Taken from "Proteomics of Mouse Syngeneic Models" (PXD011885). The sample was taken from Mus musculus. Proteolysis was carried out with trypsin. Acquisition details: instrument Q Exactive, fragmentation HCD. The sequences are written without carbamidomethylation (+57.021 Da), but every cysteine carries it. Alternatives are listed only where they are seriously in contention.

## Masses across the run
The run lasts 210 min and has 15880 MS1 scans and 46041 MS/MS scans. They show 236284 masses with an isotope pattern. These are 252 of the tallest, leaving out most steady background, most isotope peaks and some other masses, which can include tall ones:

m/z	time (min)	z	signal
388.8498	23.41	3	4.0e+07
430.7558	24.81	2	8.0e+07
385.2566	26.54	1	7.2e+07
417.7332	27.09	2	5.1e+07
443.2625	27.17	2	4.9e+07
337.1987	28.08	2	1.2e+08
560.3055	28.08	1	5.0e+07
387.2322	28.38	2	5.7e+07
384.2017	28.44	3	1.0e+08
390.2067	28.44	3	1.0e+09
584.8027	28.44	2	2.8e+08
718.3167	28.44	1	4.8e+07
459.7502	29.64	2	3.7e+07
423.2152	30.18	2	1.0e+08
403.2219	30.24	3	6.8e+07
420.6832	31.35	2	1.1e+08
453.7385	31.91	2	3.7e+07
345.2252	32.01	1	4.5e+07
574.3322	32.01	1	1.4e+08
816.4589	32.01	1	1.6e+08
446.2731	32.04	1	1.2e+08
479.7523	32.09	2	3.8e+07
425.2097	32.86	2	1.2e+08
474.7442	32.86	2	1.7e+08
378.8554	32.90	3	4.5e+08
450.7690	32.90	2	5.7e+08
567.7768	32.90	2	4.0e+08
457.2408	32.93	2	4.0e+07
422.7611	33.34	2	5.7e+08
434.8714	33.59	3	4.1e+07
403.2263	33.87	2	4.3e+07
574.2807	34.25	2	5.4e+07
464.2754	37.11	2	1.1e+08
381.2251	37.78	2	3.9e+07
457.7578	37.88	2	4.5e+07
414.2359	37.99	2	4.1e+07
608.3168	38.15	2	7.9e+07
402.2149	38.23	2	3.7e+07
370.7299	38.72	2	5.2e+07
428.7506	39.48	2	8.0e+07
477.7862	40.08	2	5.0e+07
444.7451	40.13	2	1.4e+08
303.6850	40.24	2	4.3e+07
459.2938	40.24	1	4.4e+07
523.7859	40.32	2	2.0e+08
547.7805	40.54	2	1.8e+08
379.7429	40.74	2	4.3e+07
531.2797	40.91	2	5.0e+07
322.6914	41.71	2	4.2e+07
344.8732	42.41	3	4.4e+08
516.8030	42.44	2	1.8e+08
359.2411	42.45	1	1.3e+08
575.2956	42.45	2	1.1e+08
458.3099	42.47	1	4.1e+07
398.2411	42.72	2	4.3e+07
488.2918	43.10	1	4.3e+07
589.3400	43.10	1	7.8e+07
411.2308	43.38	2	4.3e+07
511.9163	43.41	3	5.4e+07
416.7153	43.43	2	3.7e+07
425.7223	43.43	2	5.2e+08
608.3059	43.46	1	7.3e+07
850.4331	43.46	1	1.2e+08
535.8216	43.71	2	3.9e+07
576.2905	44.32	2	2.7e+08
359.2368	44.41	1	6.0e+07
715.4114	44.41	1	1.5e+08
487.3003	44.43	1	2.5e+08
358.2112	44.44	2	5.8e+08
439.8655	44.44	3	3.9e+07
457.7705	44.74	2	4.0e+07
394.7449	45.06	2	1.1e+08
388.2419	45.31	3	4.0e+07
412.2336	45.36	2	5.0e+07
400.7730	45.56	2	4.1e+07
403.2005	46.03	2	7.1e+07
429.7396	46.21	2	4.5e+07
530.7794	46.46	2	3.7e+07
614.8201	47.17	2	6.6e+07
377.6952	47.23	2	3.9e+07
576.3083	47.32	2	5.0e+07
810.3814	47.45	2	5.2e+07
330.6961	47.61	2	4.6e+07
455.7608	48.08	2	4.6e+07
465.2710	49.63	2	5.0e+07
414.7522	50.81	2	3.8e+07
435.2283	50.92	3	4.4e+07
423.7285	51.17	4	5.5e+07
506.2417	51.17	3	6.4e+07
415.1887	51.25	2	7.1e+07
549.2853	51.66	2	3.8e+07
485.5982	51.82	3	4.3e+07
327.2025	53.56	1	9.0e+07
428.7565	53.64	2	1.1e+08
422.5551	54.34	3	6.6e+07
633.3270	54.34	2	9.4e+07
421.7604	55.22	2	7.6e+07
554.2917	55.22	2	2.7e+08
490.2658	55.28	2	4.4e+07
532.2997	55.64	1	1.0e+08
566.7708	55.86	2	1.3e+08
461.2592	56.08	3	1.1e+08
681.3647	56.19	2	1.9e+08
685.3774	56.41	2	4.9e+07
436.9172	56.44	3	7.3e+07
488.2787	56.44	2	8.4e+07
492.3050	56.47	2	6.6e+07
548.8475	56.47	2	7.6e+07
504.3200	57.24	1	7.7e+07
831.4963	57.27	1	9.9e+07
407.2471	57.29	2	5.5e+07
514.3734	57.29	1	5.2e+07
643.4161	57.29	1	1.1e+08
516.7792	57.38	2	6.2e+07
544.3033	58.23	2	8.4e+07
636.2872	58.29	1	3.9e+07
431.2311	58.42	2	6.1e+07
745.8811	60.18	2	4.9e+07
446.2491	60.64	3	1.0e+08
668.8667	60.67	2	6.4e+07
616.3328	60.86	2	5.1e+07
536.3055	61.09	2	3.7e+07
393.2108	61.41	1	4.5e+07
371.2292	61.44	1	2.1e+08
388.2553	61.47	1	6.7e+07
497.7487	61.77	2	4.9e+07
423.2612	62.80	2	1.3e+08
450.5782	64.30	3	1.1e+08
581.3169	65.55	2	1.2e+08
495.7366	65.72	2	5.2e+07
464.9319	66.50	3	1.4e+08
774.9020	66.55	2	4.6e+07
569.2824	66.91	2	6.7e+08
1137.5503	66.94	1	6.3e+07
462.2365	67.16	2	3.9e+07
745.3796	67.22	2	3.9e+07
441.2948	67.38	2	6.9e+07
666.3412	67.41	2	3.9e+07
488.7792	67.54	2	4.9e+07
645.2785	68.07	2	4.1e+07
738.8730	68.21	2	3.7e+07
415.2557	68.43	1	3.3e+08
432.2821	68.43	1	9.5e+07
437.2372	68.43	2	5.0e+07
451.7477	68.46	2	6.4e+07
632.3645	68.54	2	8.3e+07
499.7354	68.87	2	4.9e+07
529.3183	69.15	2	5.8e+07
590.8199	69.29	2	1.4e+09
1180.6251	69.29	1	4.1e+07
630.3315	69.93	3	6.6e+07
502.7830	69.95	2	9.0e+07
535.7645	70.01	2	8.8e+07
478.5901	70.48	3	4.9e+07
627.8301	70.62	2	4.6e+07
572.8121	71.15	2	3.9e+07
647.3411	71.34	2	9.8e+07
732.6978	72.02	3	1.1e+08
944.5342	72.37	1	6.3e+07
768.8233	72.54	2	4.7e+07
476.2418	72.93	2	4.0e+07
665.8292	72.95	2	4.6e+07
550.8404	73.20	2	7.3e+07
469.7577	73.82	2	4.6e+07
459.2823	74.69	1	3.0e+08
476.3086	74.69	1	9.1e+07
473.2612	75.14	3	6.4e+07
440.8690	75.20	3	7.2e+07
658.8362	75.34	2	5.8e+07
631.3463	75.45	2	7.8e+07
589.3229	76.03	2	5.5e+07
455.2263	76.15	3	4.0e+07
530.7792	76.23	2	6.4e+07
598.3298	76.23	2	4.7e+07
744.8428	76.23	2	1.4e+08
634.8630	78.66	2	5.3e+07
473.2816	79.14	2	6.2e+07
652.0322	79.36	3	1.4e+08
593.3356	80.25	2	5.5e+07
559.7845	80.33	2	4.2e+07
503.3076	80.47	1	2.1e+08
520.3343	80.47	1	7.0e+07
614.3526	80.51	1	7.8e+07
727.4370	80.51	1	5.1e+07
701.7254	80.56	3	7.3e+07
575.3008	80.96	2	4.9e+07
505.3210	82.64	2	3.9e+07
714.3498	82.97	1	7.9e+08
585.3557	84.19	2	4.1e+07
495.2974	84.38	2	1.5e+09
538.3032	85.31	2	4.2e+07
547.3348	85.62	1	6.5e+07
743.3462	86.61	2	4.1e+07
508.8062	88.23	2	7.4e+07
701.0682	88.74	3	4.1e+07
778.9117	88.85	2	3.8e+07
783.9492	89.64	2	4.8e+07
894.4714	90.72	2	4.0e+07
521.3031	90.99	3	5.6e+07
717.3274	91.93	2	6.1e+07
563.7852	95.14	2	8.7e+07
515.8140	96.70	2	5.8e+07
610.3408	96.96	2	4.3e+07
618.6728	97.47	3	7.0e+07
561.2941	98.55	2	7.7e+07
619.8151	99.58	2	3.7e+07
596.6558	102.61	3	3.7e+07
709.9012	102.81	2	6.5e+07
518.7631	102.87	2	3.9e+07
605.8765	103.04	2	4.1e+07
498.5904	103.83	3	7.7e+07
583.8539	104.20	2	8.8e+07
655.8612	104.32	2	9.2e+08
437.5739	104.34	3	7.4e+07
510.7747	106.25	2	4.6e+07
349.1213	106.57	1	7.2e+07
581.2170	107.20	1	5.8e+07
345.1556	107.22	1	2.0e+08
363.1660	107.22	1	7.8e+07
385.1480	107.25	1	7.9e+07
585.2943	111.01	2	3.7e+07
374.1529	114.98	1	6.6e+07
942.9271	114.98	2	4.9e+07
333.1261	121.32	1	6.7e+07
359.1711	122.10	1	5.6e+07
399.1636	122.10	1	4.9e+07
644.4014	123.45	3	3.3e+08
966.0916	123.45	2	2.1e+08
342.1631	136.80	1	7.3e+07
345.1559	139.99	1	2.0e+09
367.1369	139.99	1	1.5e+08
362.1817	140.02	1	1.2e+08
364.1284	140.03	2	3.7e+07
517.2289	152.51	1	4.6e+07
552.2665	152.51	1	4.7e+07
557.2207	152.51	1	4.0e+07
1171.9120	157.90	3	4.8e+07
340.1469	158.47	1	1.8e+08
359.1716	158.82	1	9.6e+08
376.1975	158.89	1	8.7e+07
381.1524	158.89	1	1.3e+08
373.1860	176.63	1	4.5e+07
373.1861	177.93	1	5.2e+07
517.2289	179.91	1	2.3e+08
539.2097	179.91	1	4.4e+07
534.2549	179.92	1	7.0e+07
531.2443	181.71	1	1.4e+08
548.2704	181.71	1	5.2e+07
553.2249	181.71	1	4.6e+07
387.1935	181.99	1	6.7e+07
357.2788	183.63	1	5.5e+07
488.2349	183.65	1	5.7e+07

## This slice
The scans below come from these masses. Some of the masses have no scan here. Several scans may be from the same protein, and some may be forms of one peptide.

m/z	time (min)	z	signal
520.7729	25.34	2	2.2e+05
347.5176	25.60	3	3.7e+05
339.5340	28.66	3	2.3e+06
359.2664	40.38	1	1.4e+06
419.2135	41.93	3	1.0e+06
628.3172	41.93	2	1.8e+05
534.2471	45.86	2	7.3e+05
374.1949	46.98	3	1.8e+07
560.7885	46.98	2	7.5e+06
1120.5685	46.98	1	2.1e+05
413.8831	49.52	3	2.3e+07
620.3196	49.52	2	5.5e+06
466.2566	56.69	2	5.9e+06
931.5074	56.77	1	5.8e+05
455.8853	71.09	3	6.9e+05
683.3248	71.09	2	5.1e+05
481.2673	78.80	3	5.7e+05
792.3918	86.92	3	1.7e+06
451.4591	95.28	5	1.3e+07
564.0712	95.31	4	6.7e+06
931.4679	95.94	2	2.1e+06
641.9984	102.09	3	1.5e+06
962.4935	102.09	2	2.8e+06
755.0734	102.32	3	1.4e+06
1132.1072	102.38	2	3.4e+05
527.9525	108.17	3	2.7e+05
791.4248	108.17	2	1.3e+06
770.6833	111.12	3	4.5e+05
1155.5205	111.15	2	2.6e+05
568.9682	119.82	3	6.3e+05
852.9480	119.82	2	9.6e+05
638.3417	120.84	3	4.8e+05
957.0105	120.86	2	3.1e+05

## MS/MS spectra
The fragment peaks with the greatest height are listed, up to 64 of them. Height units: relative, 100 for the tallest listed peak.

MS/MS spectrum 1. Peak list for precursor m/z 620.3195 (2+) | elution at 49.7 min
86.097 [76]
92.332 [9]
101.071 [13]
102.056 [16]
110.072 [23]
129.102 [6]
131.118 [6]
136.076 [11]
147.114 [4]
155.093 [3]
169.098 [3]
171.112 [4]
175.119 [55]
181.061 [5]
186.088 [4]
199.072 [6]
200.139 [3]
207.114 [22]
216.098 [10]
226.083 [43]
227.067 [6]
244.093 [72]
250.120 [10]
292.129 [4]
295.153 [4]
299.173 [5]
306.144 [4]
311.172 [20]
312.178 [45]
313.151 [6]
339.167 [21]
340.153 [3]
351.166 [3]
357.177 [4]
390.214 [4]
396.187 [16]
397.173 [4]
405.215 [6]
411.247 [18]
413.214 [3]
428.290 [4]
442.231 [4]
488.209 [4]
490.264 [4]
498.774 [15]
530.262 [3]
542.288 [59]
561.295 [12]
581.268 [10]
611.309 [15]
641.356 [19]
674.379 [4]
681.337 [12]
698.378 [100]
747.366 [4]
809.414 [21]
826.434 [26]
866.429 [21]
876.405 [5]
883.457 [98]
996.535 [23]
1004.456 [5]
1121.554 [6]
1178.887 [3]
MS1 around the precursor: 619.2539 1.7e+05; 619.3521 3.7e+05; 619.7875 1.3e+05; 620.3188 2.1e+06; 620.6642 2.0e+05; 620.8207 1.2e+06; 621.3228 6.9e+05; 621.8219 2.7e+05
Match: ENLGQGVMVHR, probability 99%
Fragment assignments: y1+ 175.119 | y2+ 312.178 | y3+ 411.247 | y4+ 542.288 | y5+ 641.356 | y6+ 698.378 | y7+ 826.434 | y8+ 883.457 | y8++ 442.231 | y9+ 996.535 | y9++ 498.774 | b2+ 244.093 | b3+ 357.177 | y2-NH3+ 295.153 | y7-NH3+ 809.414 | y8-NH3+ 866.429 | y9-NH3++ 490.264 | b2-H2O+ 226.083 | b2-NH3+ 227.067 | b3-H2O+ 339.167 | b3-NH3+ 340.153 | b4-H2O+ 396.187 | b4-NH3+ 397.173 | b6-H2O+ 581.268 | a1+ 102.056 | a2+ 216.098 | precursor-H2O++ 611.309 | internal LG 171.112 | internal GQ 186.088 | internal LGQ 299.173 | internal NLGQ 413.214 | imm L/I 86.097 | imm Q 101.071 | imm H 110.072

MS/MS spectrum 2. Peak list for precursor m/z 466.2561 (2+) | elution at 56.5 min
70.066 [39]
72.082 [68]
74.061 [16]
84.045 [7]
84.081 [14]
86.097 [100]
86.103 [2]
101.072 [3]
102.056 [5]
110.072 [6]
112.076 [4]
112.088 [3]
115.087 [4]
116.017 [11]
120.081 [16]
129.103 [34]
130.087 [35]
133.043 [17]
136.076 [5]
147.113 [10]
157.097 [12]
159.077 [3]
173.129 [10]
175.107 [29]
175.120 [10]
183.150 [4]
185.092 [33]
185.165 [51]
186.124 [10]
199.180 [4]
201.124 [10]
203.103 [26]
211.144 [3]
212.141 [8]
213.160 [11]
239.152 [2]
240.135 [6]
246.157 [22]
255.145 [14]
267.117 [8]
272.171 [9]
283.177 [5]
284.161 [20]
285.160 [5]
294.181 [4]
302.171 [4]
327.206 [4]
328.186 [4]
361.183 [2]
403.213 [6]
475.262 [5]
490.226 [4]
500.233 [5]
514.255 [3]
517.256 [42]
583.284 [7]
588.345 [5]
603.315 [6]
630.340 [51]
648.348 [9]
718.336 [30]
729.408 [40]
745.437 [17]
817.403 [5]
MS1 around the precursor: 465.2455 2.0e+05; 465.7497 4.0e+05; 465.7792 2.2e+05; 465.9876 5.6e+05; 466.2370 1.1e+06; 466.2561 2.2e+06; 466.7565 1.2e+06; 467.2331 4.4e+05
Match: TTVINMPR, probability 99%
Fragment assignments: y1+ 175.120 | y2+ 272.171 | y3+ 403.213 | y4+ 517.256 | y5+ 630.340 | y6+ 729.408 | b2+ 203.103 | b3+ 302.171 | y2-NH3+ 255.145 | y4-NH3+ 500.233 | b2-H2O+ 185.092 | b3-H2O+ 284.161 | a1+ 74.061 | a2+ 175.107 | internal TV-CO 173.129 | internal VI-CO 185.165 | internal TV 201.124 | internal VI 213.160 | internal VIN 327.206 | imm P 70.066 | imm V 72.082 | imm L/I 86.097 | imm R-NH3 112.088

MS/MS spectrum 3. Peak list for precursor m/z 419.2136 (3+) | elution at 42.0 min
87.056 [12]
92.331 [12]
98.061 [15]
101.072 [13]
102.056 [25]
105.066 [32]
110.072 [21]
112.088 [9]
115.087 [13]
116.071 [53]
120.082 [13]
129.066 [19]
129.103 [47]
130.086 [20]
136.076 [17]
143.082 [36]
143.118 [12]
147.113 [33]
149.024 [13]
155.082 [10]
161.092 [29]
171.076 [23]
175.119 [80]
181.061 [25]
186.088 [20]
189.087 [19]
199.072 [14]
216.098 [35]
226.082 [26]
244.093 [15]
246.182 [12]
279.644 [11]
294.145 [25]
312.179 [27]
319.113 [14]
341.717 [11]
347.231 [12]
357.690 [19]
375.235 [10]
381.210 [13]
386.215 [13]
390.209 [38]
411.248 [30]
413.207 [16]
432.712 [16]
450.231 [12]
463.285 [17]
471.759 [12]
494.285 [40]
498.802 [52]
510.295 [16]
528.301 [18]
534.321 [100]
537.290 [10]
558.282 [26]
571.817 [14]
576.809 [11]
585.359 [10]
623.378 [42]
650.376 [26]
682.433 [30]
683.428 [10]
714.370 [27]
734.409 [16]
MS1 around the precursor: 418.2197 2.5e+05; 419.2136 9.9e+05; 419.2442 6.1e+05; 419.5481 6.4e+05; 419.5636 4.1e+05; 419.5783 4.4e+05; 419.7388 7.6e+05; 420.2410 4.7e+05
Against scan 1, the neutral mass is about 15.99 Da heavier. Recurring here: scan 1's b2+, y1+, y2+ and y3+. Moved by the same mass, divided by the ion's charge: scan 1's y4+ to 558.282, y6+ to 714.370, y8++ to 450.231.
Match: ENLGQGVM[Oxidation]VHR, probability 99%
Fragment assignments: y1+ 175.119 | y2+ 312.179 | y3+ 411.248 | y4+ 558.282 | y4++ 279.644 | y6+ 714.370 | y6++ 357.690 | y8++ 450.231 | b2+ 244.093 | y4-CH4SO+ 494.285 | y6-CH4SO+ 650.376 | b2-H2O+ 226.082 | a1+ 102.056 | a2+ 216.098 | precursor-H2O+++ 413.207 | imm N 87.056 | imm Q 101.072 | imm H 110.072 | imm R-NH3 112.088

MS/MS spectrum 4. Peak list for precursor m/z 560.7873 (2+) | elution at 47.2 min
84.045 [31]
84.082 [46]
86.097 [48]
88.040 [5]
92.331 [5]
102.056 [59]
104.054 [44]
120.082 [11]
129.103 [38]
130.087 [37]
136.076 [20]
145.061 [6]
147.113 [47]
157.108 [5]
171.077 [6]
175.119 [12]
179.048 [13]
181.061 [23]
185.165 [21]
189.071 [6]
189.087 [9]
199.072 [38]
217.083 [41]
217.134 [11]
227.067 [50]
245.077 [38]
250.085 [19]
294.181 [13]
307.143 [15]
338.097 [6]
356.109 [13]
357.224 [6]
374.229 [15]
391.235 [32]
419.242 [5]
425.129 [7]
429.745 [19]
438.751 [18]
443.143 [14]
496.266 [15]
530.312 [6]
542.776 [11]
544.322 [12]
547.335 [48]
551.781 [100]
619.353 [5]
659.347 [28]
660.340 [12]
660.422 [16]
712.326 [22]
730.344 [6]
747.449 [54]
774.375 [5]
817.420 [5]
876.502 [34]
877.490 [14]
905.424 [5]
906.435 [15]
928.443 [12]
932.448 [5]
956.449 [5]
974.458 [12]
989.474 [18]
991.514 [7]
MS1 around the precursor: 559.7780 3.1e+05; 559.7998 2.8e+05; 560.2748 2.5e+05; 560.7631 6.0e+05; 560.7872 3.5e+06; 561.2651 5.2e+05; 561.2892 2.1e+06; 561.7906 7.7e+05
Match: EDESIRPFK, probability 99%
Fragment assignments: y1+ 147.113 | y2+ 294.181 | y3+ 391.235 | y4+ 547.335 | y5+ 660.422 | y6+ 747.449 | y6++ 374.229 | y7+ 876.502 | y7++ 438.751 | y8+ 991.514 | y8++ 496.266 | b2+ 245.077 | b6+ 730.344 | b8+ 974.458 | y1-H2O+ 129.103 | y1-NH3+ 130.087 | y4-NH3+ 530.312 | y7-H2O++ 429.745 | b2-H2O+ 227.067 | b3-H2O+ 356.109 | b4-H2O+ 443.143 | b6-H2O+ 712.326 | b8-H2O+ 956.449 | a1+ 102.056 | a2+ 217.083 | precursor-H2O++ 551.781 | internal SIR 357.224 | imm E-H2O 84.045 | imm K-NH3 84.082 | imm L/I 86.097 | imm D 88.040 | imm F 120.082

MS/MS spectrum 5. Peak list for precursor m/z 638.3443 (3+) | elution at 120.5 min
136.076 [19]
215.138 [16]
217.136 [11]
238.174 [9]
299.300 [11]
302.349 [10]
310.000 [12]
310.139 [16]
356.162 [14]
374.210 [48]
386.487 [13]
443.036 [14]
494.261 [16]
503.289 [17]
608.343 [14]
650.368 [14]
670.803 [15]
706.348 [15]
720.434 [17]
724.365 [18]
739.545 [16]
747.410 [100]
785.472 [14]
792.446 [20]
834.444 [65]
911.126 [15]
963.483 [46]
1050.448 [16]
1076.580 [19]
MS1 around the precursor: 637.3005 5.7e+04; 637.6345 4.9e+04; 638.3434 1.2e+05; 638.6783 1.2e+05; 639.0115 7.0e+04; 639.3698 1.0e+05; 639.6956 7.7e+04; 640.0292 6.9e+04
Match: ETPPDALILESPFTNIR, probability 90%
Fragment assignments: y4+ 503.289 | y5+ 650.368 | y6+ 747.410 | y6++ 374.210 | y7+ 834.444 | y8+ 963.483 | y9+ 1076.580 | b7+ 724.365 | b3-H2O+ 310.139 | b7-H2O+ 706.348 | internal PPDAL 494.261

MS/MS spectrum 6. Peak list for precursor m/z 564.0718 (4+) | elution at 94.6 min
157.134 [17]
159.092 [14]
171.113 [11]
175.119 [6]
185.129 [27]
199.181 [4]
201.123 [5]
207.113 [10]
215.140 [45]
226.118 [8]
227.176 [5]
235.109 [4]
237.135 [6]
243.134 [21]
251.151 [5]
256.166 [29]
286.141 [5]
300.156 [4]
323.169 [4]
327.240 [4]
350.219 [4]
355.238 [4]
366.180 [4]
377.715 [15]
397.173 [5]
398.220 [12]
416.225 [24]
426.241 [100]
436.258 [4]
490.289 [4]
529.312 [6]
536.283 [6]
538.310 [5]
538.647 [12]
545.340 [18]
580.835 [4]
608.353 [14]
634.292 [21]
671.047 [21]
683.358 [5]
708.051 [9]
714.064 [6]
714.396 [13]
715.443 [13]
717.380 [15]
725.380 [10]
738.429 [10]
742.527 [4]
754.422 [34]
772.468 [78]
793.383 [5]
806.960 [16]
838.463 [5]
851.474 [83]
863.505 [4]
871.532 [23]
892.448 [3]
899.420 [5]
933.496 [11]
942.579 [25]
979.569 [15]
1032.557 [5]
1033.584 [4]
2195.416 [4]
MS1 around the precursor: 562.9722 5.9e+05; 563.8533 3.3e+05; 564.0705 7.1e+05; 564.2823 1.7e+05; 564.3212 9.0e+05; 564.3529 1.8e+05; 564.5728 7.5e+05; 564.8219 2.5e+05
Match: IEGLDIHFIHVKPPQLPSGR, probability 99%
Fragment assignments: y1+ 175.119 | y4+ 416.225 | y5+ 529.312 | y7+ 754.422 | y7++ 377.715 | y8+ 851.474 | y8++ 426.241 | y9+ 979.569 | y9++ 490.289 | y11++ 608.353 | y13++ 738.429 | y14++ 806.960 | y14+++ 538.310 | y15++ 863.505 | y18+++ 671.047 | y19+++ 714.064 | b2+ 243.134 | b3+ 300.156 | y4-H2O+ 398.220 | a2+ 215.140 | internal GL 171.113 | internal PQ 226.118 | internal HV 237.135 | internal IH 251.151 | internal GLD 286.141 | internal PPQ 323.169 | internal IHV 350.219 | internal DIH 366.180 | internal PPQL 436.258 | y19+++ iso1 714.396

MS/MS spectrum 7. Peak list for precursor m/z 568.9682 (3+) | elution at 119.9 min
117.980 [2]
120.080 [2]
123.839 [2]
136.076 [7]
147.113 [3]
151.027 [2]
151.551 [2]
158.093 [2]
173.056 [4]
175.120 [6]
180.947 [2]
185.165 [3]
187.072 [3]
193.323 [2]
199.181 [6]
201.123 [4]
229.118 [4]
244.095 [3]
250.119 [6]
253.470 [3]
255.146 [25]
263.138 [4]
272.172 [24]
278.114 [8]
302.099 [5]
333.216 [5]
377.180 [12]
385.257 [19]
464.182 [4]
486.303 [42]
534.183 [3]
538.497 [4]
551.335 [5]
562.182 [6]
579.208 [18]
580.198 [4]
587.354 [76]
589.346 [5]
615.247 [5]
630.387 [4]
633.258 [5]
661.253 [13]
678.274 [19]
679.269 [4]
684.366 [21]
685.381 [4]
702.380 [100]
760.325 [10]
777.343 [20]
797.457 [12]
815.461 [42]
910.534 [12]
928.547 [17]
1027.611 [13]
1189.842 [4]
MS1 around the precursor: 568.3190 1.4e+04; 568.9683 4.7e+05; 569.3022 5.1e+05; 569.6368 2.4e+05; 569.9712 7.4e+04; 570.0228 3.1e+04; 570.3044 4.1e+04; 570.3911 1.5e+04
Match: DGENYVVLLDTTLPR, probability 99%
Fragment assignments: y1+ 175.120 | y2+ 272.172 | y3+ 385.257 | y4+ 486.303 | y5+ 587.354 | y6+ 702.380 | y7+ 815.461 | y8+ 928.547 | y9+ 1027.611 | b2+ 173.056 | b3+ 302.099 | b5+ 579.208 | b6+ 678.274 | b7+ 777.343 | y1-NH3+ 158.093 | y2-NH3+ 255.146 | y6-H2O+ 684.366 | y7-H2O+ 797.457 | y8-H2O+ 910.534 | b5-NH3+ 562.182 | b6-NH3+ 661.253 | internal GE 187.072 | internal LD-CO 201.123 | internal LD 229.118 | internal EN 244.095 | internal NY-CO 250.119 | internal YV 263.138 | internal NY 278.114 | internal NYV 377.180 | internal GENY 464.182 | imm Y 136.076

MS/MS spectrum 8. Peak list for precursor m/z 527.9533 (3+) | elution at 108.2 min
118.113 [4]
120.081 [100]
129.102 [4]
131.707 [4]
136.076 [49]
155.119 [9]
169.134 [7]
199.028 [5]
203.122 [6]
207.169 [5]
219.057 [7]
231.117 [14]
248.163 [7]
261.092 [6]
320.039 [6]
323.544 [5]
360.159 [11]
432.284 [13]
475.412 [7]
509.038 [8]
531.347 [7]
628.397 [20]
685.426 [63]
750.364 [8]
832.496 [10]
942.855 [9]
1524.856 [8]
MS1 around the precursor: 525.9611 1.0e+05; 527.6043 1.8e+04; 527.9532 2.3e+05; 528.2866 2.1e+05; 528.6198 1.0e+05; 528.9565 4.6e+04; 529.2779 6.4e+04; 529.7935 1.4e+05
Match: VMEINYFGPVALTK, probability 99%
Fragment assignments: y2+ 248.163 | y4+ 432.284 | y5+ 531.347 | y6+ 628.397 | y7+ 685.426 | y8+ 832.496 | b2+ 231.117 | b3+ 360.159 | y1-H2O+ 129.102 | a2+ 203.122 | internal ME 261.092 | imm F 120.081 | imm Y 136.076

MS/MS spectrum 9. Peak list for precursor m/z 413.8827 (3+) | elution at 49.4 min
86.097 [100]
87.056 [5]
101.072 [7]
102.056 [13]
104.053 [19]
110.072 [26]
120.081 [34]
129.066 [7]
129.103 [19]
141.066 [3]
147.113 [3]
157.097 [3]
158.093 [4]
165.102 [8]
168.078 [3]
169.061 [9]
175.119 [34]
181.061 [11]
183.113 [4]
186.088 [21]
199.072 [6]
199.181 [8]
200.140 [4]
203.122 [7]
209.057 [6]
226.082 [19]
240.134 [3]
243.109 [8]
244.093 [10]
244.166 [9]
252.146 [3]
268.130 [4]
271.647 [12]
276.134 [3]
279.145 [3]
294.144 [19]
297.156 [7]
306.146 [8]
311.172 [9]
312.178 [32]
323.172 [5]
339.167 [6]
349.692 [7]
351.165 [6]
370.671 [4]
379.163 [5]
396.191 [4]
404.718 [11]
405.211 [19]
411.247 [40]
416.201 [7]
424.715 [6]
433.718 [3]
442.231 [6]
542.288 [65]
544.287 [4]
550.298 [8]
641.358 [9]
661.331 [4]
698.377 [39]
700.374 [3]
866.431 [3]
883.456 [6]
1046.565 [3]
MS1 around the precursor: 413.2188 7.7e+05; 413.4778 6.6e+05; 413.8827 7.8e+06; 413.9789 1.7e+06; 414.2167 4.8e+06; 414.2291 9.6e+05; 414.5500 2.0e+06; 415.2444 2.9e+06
Same neutral mass as scan 1, at another charge and at about the same time. Recurring here: scan 1's y1+, y2+, y3+, y4+, y5+, y6+, y8+ and y8++.
Match: ENLGQGVMVHR, probability 99%
Fragment assignments: y1+ 175.119 | y2+ 312.178 | y3+ 411.247 | y4+ 542.288 | y4++ 271.647 | y5+ 641.358 | y6+ 698.377 | y6++ 349.692 | y8+ 883.456 | y8++ 442.231 | b2+ 244.093 | y1-NH3+ 158.093 | y7-NH3++ 405.211 | y8-NH3+ 866.431 | y8-NH3++ 433.718 | b2-H2O+ 226.082 | b3-H2O+ 339.167 | b4-H2O+ 396.191 | a1+ 102.056 | internal GV-CO 129.103 | internal GV 157.097 | internal GQ 186.088 | internal GQG 243.109 | imm L/I 86.097 | imm N 87.056 | imm Q 101.072 | imm M 104.053 | imm H 110.072

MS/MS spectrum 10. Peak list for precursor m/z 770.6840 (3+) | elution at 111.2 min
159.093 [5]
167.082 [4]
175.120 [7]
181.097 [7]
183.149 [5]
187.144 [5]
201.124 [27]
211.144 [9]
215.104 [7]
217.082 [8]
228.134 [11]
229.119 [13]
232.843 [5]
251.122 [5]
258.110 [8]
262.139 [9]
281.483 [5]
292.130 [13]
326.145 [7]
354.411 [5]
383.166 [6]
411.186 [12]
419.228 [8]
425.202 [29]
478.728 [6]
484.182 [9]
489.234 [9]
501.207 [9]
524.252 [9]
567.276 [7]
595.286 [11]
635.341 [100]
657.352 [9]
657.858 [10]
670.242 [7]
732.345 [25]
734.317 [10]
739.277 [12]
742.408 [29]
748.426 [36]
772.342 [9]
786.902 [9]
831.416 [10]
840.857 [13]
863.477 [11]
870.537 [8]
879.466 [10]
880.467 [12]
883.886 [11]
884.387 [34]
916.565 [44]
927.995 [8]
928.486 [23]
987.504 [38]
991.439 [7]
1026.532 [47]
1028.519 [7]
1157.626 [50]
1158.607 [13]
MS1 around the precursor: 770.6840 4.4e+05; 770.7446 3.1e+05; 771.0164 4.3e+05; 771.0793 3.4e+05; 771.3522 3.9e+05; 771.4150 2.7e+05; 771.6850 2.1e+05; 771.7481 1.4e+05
Match: YQTDCAPNNGYFMIPLYDK, probability 90%
Fragment assignments: y2+ 262.139 | y3+ 425.202 | y5+ 635.341 | y6+ 748.426 | y7+ 879.466 | y8+ 1026.532 | b2+ 292.130 | b6+ 739.277 | internal PNN 326.145 | internal PNNG 383.166 | internal PLYD 489.234
Apparently also in the isolation window: EVVQELEGLGVGIGVVHAGYER [z=3] - y1+ 175.120 | b2+ 229.119 | y5+ 595.286 | y6+ 732.345 | y7+ 831.416 | y9+ 987.504

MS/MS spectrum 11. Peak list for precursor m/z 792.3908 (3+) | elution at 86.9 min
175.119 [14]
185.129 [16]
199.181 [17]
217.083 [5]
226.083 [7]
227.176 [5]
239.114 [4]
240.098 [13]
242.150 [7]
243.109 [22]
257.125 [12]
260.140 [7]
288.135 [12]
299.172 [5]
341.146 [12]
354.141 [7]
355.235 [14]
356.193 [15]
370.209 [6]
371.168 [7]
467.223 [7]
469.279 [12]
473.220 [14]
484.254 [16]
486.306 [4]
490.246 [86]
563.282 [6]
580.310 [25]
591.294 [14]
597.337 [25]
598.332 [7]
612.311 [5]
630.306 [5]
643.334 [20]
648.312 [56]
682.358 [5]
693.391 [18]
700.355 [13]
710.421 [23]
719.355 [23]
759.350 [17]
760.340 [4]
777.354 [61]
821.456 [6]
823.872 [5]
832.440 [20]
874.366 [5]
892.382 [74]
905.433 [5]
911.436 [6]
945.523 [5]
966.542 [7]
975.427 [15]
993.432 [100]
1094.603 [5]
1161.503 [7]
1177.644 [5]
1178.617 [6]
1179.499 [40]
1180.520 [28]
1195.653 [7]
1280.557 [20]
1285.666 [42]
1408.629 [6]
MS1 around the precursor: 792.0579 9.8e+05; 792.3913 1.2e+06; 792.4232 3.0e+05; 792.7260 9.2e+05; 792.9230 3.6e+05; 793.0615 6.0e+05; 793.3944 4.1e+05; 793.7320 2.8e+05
Match: no peptide assigned
Seems to contain ions of: IANPDQLLTQDVEK [z=2] - b2+ 185.129 | b3+ 299.172 | y6+ 719.355 | y7+ 832.440 | y8+ 945.523 | y11+ 1285.666

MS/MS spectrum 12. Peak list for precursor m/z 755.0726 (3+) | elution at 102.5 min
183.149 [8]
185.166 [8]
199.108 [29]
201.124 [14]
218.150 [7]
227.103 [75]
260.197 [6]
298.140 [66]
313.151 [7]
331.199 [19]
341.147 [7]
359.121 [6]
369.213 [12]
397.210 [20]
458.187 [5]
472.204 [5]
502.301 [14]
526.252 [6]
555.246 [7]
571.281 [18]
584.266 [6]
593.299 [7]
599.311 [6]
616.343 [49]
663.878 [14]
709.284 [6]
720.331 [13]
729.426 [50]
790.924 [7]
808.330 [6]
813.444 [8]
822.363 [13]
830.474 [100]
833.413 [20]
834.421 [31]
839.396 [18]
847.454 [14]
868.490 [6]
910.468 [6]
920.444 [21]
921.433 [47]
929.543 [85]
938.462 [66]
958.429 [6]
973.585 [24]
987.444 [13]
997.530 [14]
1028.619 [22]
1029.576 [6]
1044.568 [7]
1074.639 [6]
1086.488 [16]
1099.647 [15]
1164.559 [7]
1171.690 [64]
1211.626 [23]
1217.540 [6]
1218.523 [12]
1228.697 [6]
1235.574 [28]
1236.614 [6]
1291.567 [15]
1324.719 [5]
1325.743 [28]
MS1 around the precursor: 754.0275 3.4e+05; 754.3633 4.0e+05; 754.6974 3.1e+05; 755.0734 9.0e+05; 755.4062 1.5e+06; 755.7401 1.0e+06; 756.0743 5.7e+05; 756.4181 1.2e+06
Match: VLNGPDGEGVPEAVVTLNNQIK, probability 99%
Fragment assignments: y2+ 260.197 | y4+ 502.301 | y5+ 616.343 | y6+ 729.426 | y7+ 830.474 | y8+ 929.543 | y9+ 1028.619 | y10+ 1099.647 | y11+ 1228.697 | y12+ 1325.743 | b9+ 839.396 | b10+ 938.462 | b12+ 1164.559 | y5-NH3+ 599.311 | y7-NH3+ 813.444 | b9-NH3+ 822.363 | b10-H2O+ 920.444 | b10-NH3+ 921.433 | a2+ 185.166 | a10+ 910.468 | internal PE-CO 199.108 | internal VT 201.124 | internal PE 227.103 | internal PEA 298.140 | internal DGEG 359.121 | internal VPEA 397.210 | internal PDGEGV 555.246

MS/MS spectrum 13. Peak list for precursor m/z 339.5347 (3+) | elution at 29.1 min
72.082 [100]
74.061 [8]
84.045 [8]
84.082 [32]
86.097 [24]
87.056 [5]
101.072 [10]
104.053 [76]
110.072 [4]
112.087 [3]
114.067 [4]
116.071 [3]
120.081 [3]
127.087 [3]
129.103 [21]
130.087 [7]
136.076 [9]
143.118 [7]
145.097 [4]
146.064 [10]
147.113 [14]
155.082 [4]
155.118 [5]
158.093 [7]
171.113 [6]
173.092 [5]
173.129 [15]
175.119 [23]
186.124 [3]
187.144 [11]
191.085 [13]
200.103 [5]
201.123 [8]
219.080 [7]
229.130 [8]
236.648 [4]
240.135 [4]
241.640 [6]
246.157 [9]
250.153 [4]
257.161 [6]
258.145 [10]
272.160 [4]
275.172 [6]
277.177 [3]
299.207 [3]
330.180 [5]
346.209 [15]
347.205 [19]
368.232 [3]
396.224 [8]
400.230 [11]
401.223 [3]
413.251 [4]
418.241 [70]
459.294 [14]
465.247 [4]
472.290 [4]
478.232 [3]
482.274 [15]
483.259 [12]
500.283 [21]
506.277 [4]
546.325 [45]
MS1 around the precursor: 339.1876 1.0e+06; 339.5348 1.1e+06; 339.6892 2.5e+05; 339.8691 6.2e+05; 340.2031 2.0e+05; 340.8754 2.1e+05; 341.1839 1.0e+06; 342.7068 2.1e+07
Match: KGLNSVATAR, probability 99%
Fragment assignments: y1+ 175.119 | y2+ 246.157 | y3+ 347.205 | y4+ 418.241 | y7+++ 240.135 | b2+ 186.124 | b3+ 299.207 | b4+ 413.251 | b5+ 500.283 | y1-NH3+ 158.093 | y2-NH3+ 229.130 | y3-NH3+ 330.180 | y4-H2O+ 400.230 | y5-H2O++ 250.153 | b4-NH3+ 396.224 | b5-H2O+ 482.274 | b5-NH3+ 483.259 | b5-H2O++ 241.640 | a5+ 472.290 | internal GL-CO 143.118 | internal AT-CO 145.097 | internal AT-H2O 155.082 | internal GL 171.113 | internal AT 173.092 | internal SVA 258.145 | internal VAT 272.160 | imm V 72.082 | imm T 74.061 | imm K-NH3 84.082 | imm L/I 86.097 | imm N 87.056 | imm R-NH3 112.087

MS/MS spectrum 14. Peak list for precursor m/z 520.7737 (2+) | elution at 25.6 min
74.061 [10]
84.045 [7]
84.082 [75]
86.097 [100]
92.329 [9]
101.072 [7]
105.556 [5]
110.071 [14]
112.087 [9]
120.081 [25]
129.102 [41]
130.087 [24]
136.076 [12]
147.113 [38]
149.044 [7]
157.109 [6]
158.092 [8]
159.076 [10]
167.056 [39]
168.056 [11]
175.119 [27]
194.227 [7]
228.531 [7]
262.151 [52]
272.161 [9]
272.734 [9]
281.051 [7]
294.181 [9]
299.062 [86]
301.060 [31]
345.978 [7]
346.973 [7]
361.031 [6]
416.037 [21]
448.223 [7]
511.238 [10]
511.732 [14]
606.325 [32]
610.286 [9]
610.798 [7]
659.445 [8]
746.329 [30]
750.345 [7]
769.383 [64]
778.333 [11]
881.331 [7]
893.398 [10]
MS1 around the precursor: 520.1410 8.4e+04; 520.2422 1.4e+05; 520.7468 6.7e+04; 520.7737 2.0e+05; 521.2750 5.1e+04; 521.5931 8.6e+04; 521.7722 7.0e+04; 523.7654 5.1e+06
Match: TGIYTSDRK, probability 95%
Fragment assignments: y1+ 147.113 | y5+ 606.325 | y6+ 769.383 | b2+ 159.076 | b3+ 272.161 | y1-H2O+ 129.102 | y1-NH3+ 130.087 | a1+ 74.061 | imm K-NH3 84.082 | imm L/I 86.097 | imm R-NH3 112.087 | imm Y 136.076

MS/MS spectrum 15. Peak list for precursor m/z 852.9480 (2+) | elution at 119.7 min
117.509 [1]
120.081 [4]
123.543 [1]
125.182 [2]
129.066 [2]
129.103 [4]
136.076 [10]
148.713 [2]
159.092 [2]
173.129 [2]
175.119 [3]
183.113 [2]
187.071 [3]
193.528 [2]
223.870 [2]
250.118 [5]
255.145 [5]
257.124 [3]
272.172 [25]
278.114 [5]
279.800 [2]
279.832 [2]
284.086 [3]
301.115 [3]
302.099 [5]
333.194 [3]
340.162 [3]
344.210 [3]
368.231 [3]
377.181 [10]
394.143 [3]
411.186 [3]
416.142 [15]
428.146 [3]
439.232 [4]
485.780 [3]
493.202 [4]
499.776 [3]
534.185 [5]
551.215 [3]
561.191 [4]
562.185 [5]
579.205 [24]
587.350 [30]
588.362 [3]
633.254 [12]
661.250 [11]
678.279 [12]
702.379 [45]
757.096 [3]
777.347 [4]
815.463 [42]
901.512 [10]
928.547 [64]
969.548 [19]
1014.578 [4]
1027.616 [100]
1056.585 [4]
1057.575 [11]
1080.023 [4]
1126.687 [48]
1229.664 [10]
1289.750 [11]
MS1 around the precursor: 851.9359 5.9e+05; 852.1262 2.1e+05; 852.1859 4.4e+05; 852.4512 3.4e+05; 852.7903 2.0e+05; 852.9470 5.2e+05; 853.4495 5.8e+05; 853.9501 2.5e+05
The same neutral mass as scan 7, at another charge and at about the same time. Recurring here: scan 7's b7+, y1+, y2+, y5+, y6+, y7+, y8+ and y9+.
Match: DGENYVVLLDTTLPR, probability 99%
Fragment assignments: y1+ 175.119 | y2+ 272.172 | y5+ 587.350 | y6+ 702.379 | y7+ 815.463 | y8+ 928.547 | y9+ 1027.616 | y10+ 1126.687 | y11+ 1289.750 | b3+ 302.099 | b4+ 416.142 | b5+ 579.205 | b6+ 678.279 | b7+ 777.347 | y2-NH3+ 255.145 | y3-NH3+ 368.231 | b3-H2O+ 284.086 | b5-H2O+ 561.191 | b5-NH3+ 562.185 | b6-NH3+ 661.250 | internal GE 187.071 | internal NY-CO 250.118 | internal NY 278.114 | internal GEN 301.115 | internal NYV 377.181 | imm Y 136.076

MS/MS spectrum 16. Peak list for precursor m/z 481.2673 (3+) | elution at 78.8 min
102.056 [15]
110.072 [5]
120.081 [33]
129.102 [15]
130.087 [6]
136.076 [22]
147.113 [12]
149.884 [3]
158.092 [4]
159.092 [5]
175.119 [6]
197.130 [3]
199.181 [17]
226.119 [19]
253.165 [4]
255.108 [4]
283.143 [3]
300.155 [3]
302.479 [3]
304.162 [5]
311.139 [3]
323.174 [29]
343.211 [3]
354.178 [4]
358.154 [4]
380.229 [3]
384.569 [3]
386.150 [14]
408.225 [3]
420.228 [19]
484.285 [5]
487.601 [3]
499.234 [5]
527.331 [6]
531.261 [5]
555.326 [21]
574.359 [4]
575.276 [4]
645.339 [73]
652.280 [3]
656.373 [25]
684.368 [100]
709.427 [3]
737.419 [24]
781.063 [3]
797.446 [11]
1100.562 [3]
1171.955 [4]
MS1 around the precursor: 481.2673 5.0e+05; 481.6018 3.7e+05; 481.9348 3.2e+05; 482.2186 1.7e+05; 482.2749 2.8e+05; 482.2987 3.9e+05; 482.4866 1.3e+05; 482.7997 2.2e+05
Match: DRVLAELPQCLK, probability 99%
Fragment assignments: y1+ 147.113 | y3+ 420.228 | y5+ 645.339 | y5++ 323.174 | b4+ 484.285 | b5+ 555.326 | b6+ 684.368 | b7+ 797.446 | y1-H2O+ 129.102 | y1-NH3+ 130.087 | y4-NH3+ 531.261 | b2-NH3+ 255.108 | b3-NH3+ 354.178 | a3+ 343.211 | a5+ 527.331 | a6+ 656.373 | internal PQ 226.119 | internal PQC 386.150 | internal LPQC 499.234 | imm E 102.056

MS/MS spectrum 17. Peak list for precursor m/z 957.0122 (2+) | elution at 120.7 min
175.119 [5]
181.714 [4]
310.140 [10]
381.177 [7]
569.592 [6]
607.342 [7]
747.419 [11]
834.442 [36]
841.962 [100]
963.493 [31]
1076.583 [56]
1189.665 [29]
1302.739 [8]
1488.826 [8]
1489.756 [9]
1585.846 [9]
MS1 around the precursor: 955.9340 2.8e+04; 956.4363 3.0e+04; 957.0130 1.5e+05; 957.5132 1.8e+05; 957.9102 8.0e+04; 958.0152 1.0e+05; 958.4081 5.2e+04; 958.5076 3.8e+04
Same neutral mass as scan 5, at another charge and at about the same time. Recurring here: that scan's y6+, y7+, y8+ and y9+.
Match: ETPPDALILESPFTNIR, probability 99%
Fragment assignments: y1+ 175.119 | y6+ 747.419 | y7+ 834.442 | y8+ 963.493 | y9+ 1076.583 | y10+ 1189.665 | y11+ 1302.739 | y13+ 1488.826 | y14+ 1585.846 | y15++ 841.962 | b3-H2O+ 310.140 | internal PPDA 381.177

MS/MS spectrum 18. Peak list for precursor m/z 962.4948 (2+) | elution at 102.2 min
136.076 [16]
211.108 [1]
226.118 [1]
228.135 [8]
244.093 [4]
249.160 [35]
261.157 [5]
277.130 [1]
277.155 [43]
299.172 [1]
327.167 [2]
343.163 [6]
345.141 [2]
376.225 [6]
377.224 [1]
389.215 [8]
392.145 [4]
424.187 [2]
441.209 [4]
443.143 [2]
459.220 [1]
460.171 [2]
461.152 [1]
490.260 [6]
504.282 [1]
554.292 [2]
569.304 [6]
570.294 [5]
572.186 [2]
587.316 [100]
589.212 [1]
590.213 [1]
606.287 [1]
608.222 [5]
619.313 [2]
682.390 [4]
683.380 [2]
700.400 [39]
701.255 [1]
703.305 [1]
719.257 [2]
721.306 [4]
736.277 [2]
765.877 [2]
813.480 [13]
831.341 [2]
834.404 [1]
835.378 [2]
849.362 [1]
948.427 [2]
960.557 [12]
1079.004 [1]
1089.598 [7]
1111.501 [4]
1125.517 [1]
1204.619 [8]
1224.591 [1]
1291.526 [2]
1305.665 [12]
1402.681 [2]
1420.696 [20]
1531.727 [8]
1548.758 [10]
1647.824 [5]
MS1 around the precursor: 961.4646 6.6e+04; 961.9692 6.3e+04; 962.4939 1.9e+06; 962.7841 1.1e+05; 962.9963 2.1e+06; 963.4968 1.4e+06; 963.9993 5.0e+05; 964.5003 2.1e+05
Match: YLVQDTDEFILPTGANK, probability 99%
Fragment assignments: y2+ 261.157 | y4+ 389.215 | y5+ 490.260 | y6+ 587.316 | y7+ 700.400 | y8+ 813.480 | y9+ 960.557 | y10+ 1089.598 | y11+ 1204.619 | y12+ 1305.665 | y13+ 1420.696 | y14+ 1548.758 | y15+ 1647.824 | b2+ 277.155 | b3+ 376.225 | b4+ 504.282 | b5+ 619.313 | b7+ 835.378 | b9+ 1111.501 | b10+ 1224.591 | y6-H2O+ 569.304 | y6-NH3+ 570.294 | y7-H2O+ 682.390 | y7-NH3+ 683.380 | y13-H2O+ 1402.681 | y14-NH3+ 1531.727 | y14-H2O++ 765.877 | a2+ 249.160 | internal VQ 228.135 | internal QD 244.093 | internal PTGA 327.167 | internal VQD 343.163 | internal QDT 345.141 | internal DEF 392.145 | internal PTGAN 441.209 | internal QDTD 460.171 | internal DTDE 461.152 | imm Y 136.076

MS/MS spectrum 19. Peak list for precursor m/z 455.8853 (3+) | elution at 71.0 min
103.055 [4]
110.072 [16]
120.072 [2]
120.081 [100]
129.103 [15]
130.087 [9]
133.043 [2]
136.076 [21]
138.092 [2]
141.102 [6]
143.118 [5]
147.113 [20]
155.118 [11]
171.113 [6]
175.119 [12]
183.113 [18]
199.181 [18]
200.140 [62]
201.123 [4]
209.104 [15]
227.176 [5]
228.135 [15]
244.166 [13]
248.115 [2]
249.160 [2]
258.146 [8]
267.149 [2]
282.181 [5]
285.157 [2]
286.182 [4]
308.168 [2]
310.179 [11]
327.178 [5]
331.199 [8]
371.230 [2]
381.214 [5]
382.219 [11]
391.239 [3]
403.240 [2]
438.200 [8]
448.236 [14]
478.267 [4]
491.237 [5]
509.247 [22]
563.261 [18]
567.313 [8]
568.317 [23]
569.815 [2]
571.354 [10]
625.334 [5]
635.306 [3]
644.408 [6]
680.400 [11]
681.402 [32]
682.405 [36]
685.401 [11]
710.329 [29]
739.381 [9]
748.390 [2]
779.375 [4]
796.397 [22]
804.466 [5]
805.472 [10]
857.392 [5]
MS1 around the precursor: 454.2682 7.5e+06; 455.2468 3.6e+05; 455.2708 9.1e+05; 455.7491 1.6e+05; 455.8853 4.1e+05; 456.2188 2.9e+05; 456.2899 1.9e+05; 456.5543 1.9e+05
Match: HATQAFFDCLR, probability 99%
Fragment assignments: y1+ 175.119 | y3+ 448.236 | y4+ 563.261 | y5+ 710.329 | y6+ 857.392 | b2+ 209.104 | b5+ 509.247 | b5-H2O+ 491.237 | imm H 110.072 | imm F 120.081 | imm C(cam) 133.043

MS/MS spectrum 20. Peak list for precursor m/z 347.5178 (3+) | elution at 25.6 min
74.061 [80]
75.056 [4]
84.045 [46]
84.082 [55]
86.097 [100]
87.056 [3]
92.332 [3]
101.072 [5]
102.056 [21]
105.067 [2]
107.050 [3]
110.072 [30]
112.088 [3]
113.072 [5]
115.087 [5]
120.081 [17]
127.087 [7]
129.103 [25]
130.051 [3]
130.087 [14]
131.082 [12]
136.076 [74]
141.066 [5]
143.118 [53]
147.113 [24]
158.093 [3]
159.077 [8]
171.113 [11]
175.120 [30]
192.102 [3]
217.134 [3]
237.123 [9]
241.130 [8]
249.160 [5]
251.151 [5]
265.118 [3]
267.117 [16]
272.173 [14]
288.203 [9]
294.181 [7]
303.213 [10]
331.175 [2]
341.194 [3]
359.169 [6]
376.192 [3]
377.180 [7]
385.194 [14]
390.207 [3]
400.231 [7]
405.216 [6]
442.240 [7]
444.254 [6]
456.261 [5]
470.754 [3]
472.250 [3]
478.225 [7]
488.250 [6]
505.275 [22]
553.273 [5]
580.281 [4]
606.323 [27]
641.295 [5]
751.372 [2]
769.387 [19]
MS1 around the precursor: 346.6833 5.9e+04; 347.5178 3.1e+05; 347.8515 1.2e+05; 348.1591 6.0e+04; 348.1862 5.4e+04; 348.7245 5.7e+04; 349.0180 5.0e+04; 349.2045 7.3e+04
Same neutral mass as scan 14, at another charge and at about the same time. The peaks in common include that scan's b2+, y1+, y5+ and y6+.
Match: TGIYTSDRK, probability 99%
Fragment assignments: y1+ 147.113 | y1++ 74.061 | y2+ 303.213 | y4+ 505.275 | y5+ 606.323 | y6+ 769.387 | y6++ 385.194 | b2+ 159.077 | y1-H2O+ 129.103 | y1-NH3+ 130.087 | y3-H2O+ 400.231 | y4-NH3+ 488.250 | y6-H2O+ 751.372 | y6-H2O++ 376.192 | b2-H2O+ 141.066 | a2+ 131.082 | internal GI-CO 143.118 | internal GI 171.113 | internal YT-CO 237.123 | internal YT 265.118 | internal SDR 359.169 | imm K-NH3 84.082 | imm L/I 86.097 | imm R-NH3 112.088 | imm Y 136.076

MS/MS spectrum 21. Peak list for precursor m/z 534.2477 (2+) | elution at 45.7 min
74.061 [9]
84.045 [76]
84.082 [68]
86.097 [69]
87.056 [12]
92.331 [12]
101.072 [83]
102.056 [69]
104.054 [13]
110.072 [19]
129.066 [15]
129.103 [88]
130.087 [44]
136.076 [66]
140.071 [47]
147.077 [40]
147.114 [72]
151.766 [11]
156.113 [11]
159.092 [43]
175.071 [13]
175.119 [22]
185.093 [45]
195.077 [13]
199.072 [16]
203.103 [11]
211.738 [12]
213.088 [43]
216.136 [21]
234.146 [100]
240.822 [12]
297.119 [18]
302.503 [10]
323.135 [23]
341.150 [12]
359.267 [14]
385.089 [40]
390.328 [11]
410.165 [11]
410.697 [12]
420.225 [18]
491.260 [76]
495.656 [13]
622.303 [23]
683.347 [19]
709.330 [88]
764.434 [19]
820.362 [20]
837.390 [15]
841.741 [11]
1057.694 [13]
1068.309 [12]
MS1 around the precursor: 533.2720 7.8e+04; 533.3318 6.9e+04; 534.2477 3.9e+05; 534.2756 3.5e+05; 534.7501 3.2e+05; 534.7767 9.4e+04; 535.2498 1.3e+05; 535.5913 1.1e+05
Match: ETQSMAWSK, probability 99%
Fragment assignments: y1+ 147.114 | y2+ 234.146 | y3+ 420.225 | y4+ 491.260 | y5+ 622.303 | y6+ 709.330 | y7+ 837.390 | y1-H2O+ 129.103 | y1-NH3+ 130.087 | y2-H2O+ 216.136 | y7-NH3+ 820.362 | b2-H2O+ 213.088 | b3-H2O+ 341.150 | a1+ 102.056 | a2+ 203.103 | imm T 74.061 | imm E-H2O 84.045 | imm K-NH3 84.082 | imm Q 101.072 | imm M 104.054 | imm W 159.092

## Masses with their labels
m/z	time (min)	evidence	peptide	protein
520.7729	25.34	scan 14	TGIYTSDRK	Mrpl41
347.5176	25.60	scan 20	TGIYTSDRK	Mrpl41
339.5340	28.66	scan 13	KGLNSVATAR	Ephx1
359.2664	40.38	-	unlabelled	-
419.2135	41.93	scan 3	ENLGQGVM[Oxidation]VHR	Ephx1
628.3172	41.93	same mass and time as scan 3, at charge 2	ENLGQGVM[Oxidation]VHR	Ephx1
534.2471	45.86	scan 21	ETQSMAWSK	Timm23
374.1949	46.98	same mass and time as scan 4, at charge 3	EDESIRPFK	Ephx1
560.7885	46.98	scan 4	EDESIRPFK	Ephx1
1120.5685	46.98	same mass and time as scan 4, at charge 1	EDESIRPFK	Ephx1
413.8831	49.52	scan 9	ENLGQGVMVHR	Ephx1
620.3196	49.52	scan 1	ENLGQGVMVHR	Ephx1
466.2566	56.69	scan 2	TTVINMPR	Ifitm2 (or a close relative)
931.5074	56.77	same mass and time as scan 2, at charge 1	TTVINMPR	Ifitm2 (or a close relative)
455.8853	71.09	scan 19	HATQAFFDCLR	Dhrs7b
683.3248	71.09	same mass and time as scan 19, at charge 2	HATQAFFDCLR	Dhrs7b
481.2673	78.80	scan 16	DRVLAELPQCLK	Rab34
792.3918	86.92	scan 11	unlabelled	-
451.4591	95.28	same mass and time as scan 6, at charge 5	IEGLDIHFIHVKPPQLPSGR	Ephx1
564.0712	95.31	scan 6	IEGLDIHFIHVKPPQLPSGR	Ephx1
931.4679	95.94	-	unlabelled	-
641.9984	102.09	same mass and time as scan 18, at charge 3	YLVQDTDEFILPTGANK	Timm23
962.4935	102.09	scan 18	YLVQDTDEFILPTGANK	Timm23
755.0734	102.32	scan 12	VLNGPDGEGVPEAVVTLNNQIK	Nomo1
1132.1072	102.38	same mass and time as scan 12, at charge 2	VLNGPDGEGVPEAVVTLNNQIK	Nomo1
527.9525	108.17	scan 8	VMEINYFGPVALTK	Dhrs7b
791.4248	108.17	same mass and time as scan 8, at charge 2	VMEINYFGPVALTK	Dhrs7b
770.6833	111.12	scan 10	YQTDCAPNNGYFMIPLYDK	Nomo1
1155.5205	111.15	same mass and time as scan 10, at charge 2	YQTDCAPNNGYFMIPLYDK	Nomo1
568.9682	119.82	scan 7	DGENYVVLLDTTLPR	Nomo1
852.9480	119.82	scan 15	DGENYVVLLDTTLPR	Nomo1
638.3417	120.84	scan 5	ETPPDALILESPFTNIR	Abhd12
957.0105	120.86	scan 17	ETPPDALILESPFTNIR	Abhd12

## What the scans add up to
- Scans 1, 3, 4, 6, 9 and 13: 4 peptides of Epoxide hydrolase 1 (Ephx1, Q9D379). These scans cover residues 44-52, 120-139, 197-206 and 376-386 of its 455 residues.
- Scans 7, 10, 12 and 15: 3 peptides of BOS complex subunit NOMO1 (Nomo1, Q6GQT9). These scans cover residues 59-77, 327-348 and 1098-1112 of its 1214 residues.
- Scans 8 and 19: 2 peptides of Dehydrogenase/reductase SDR family member 7B (Dhrs7b, Q99J47). These scans cover residues 160-173 and 210-220 of its 323 residues.
- Scans 18 and 21: 2 peptides of Mitochondrial import inner membrane translocase subunit Tim23 (Timm23, Q9WTQ8). These scans cover residues 52-68 and 102-110 of its 209 residues.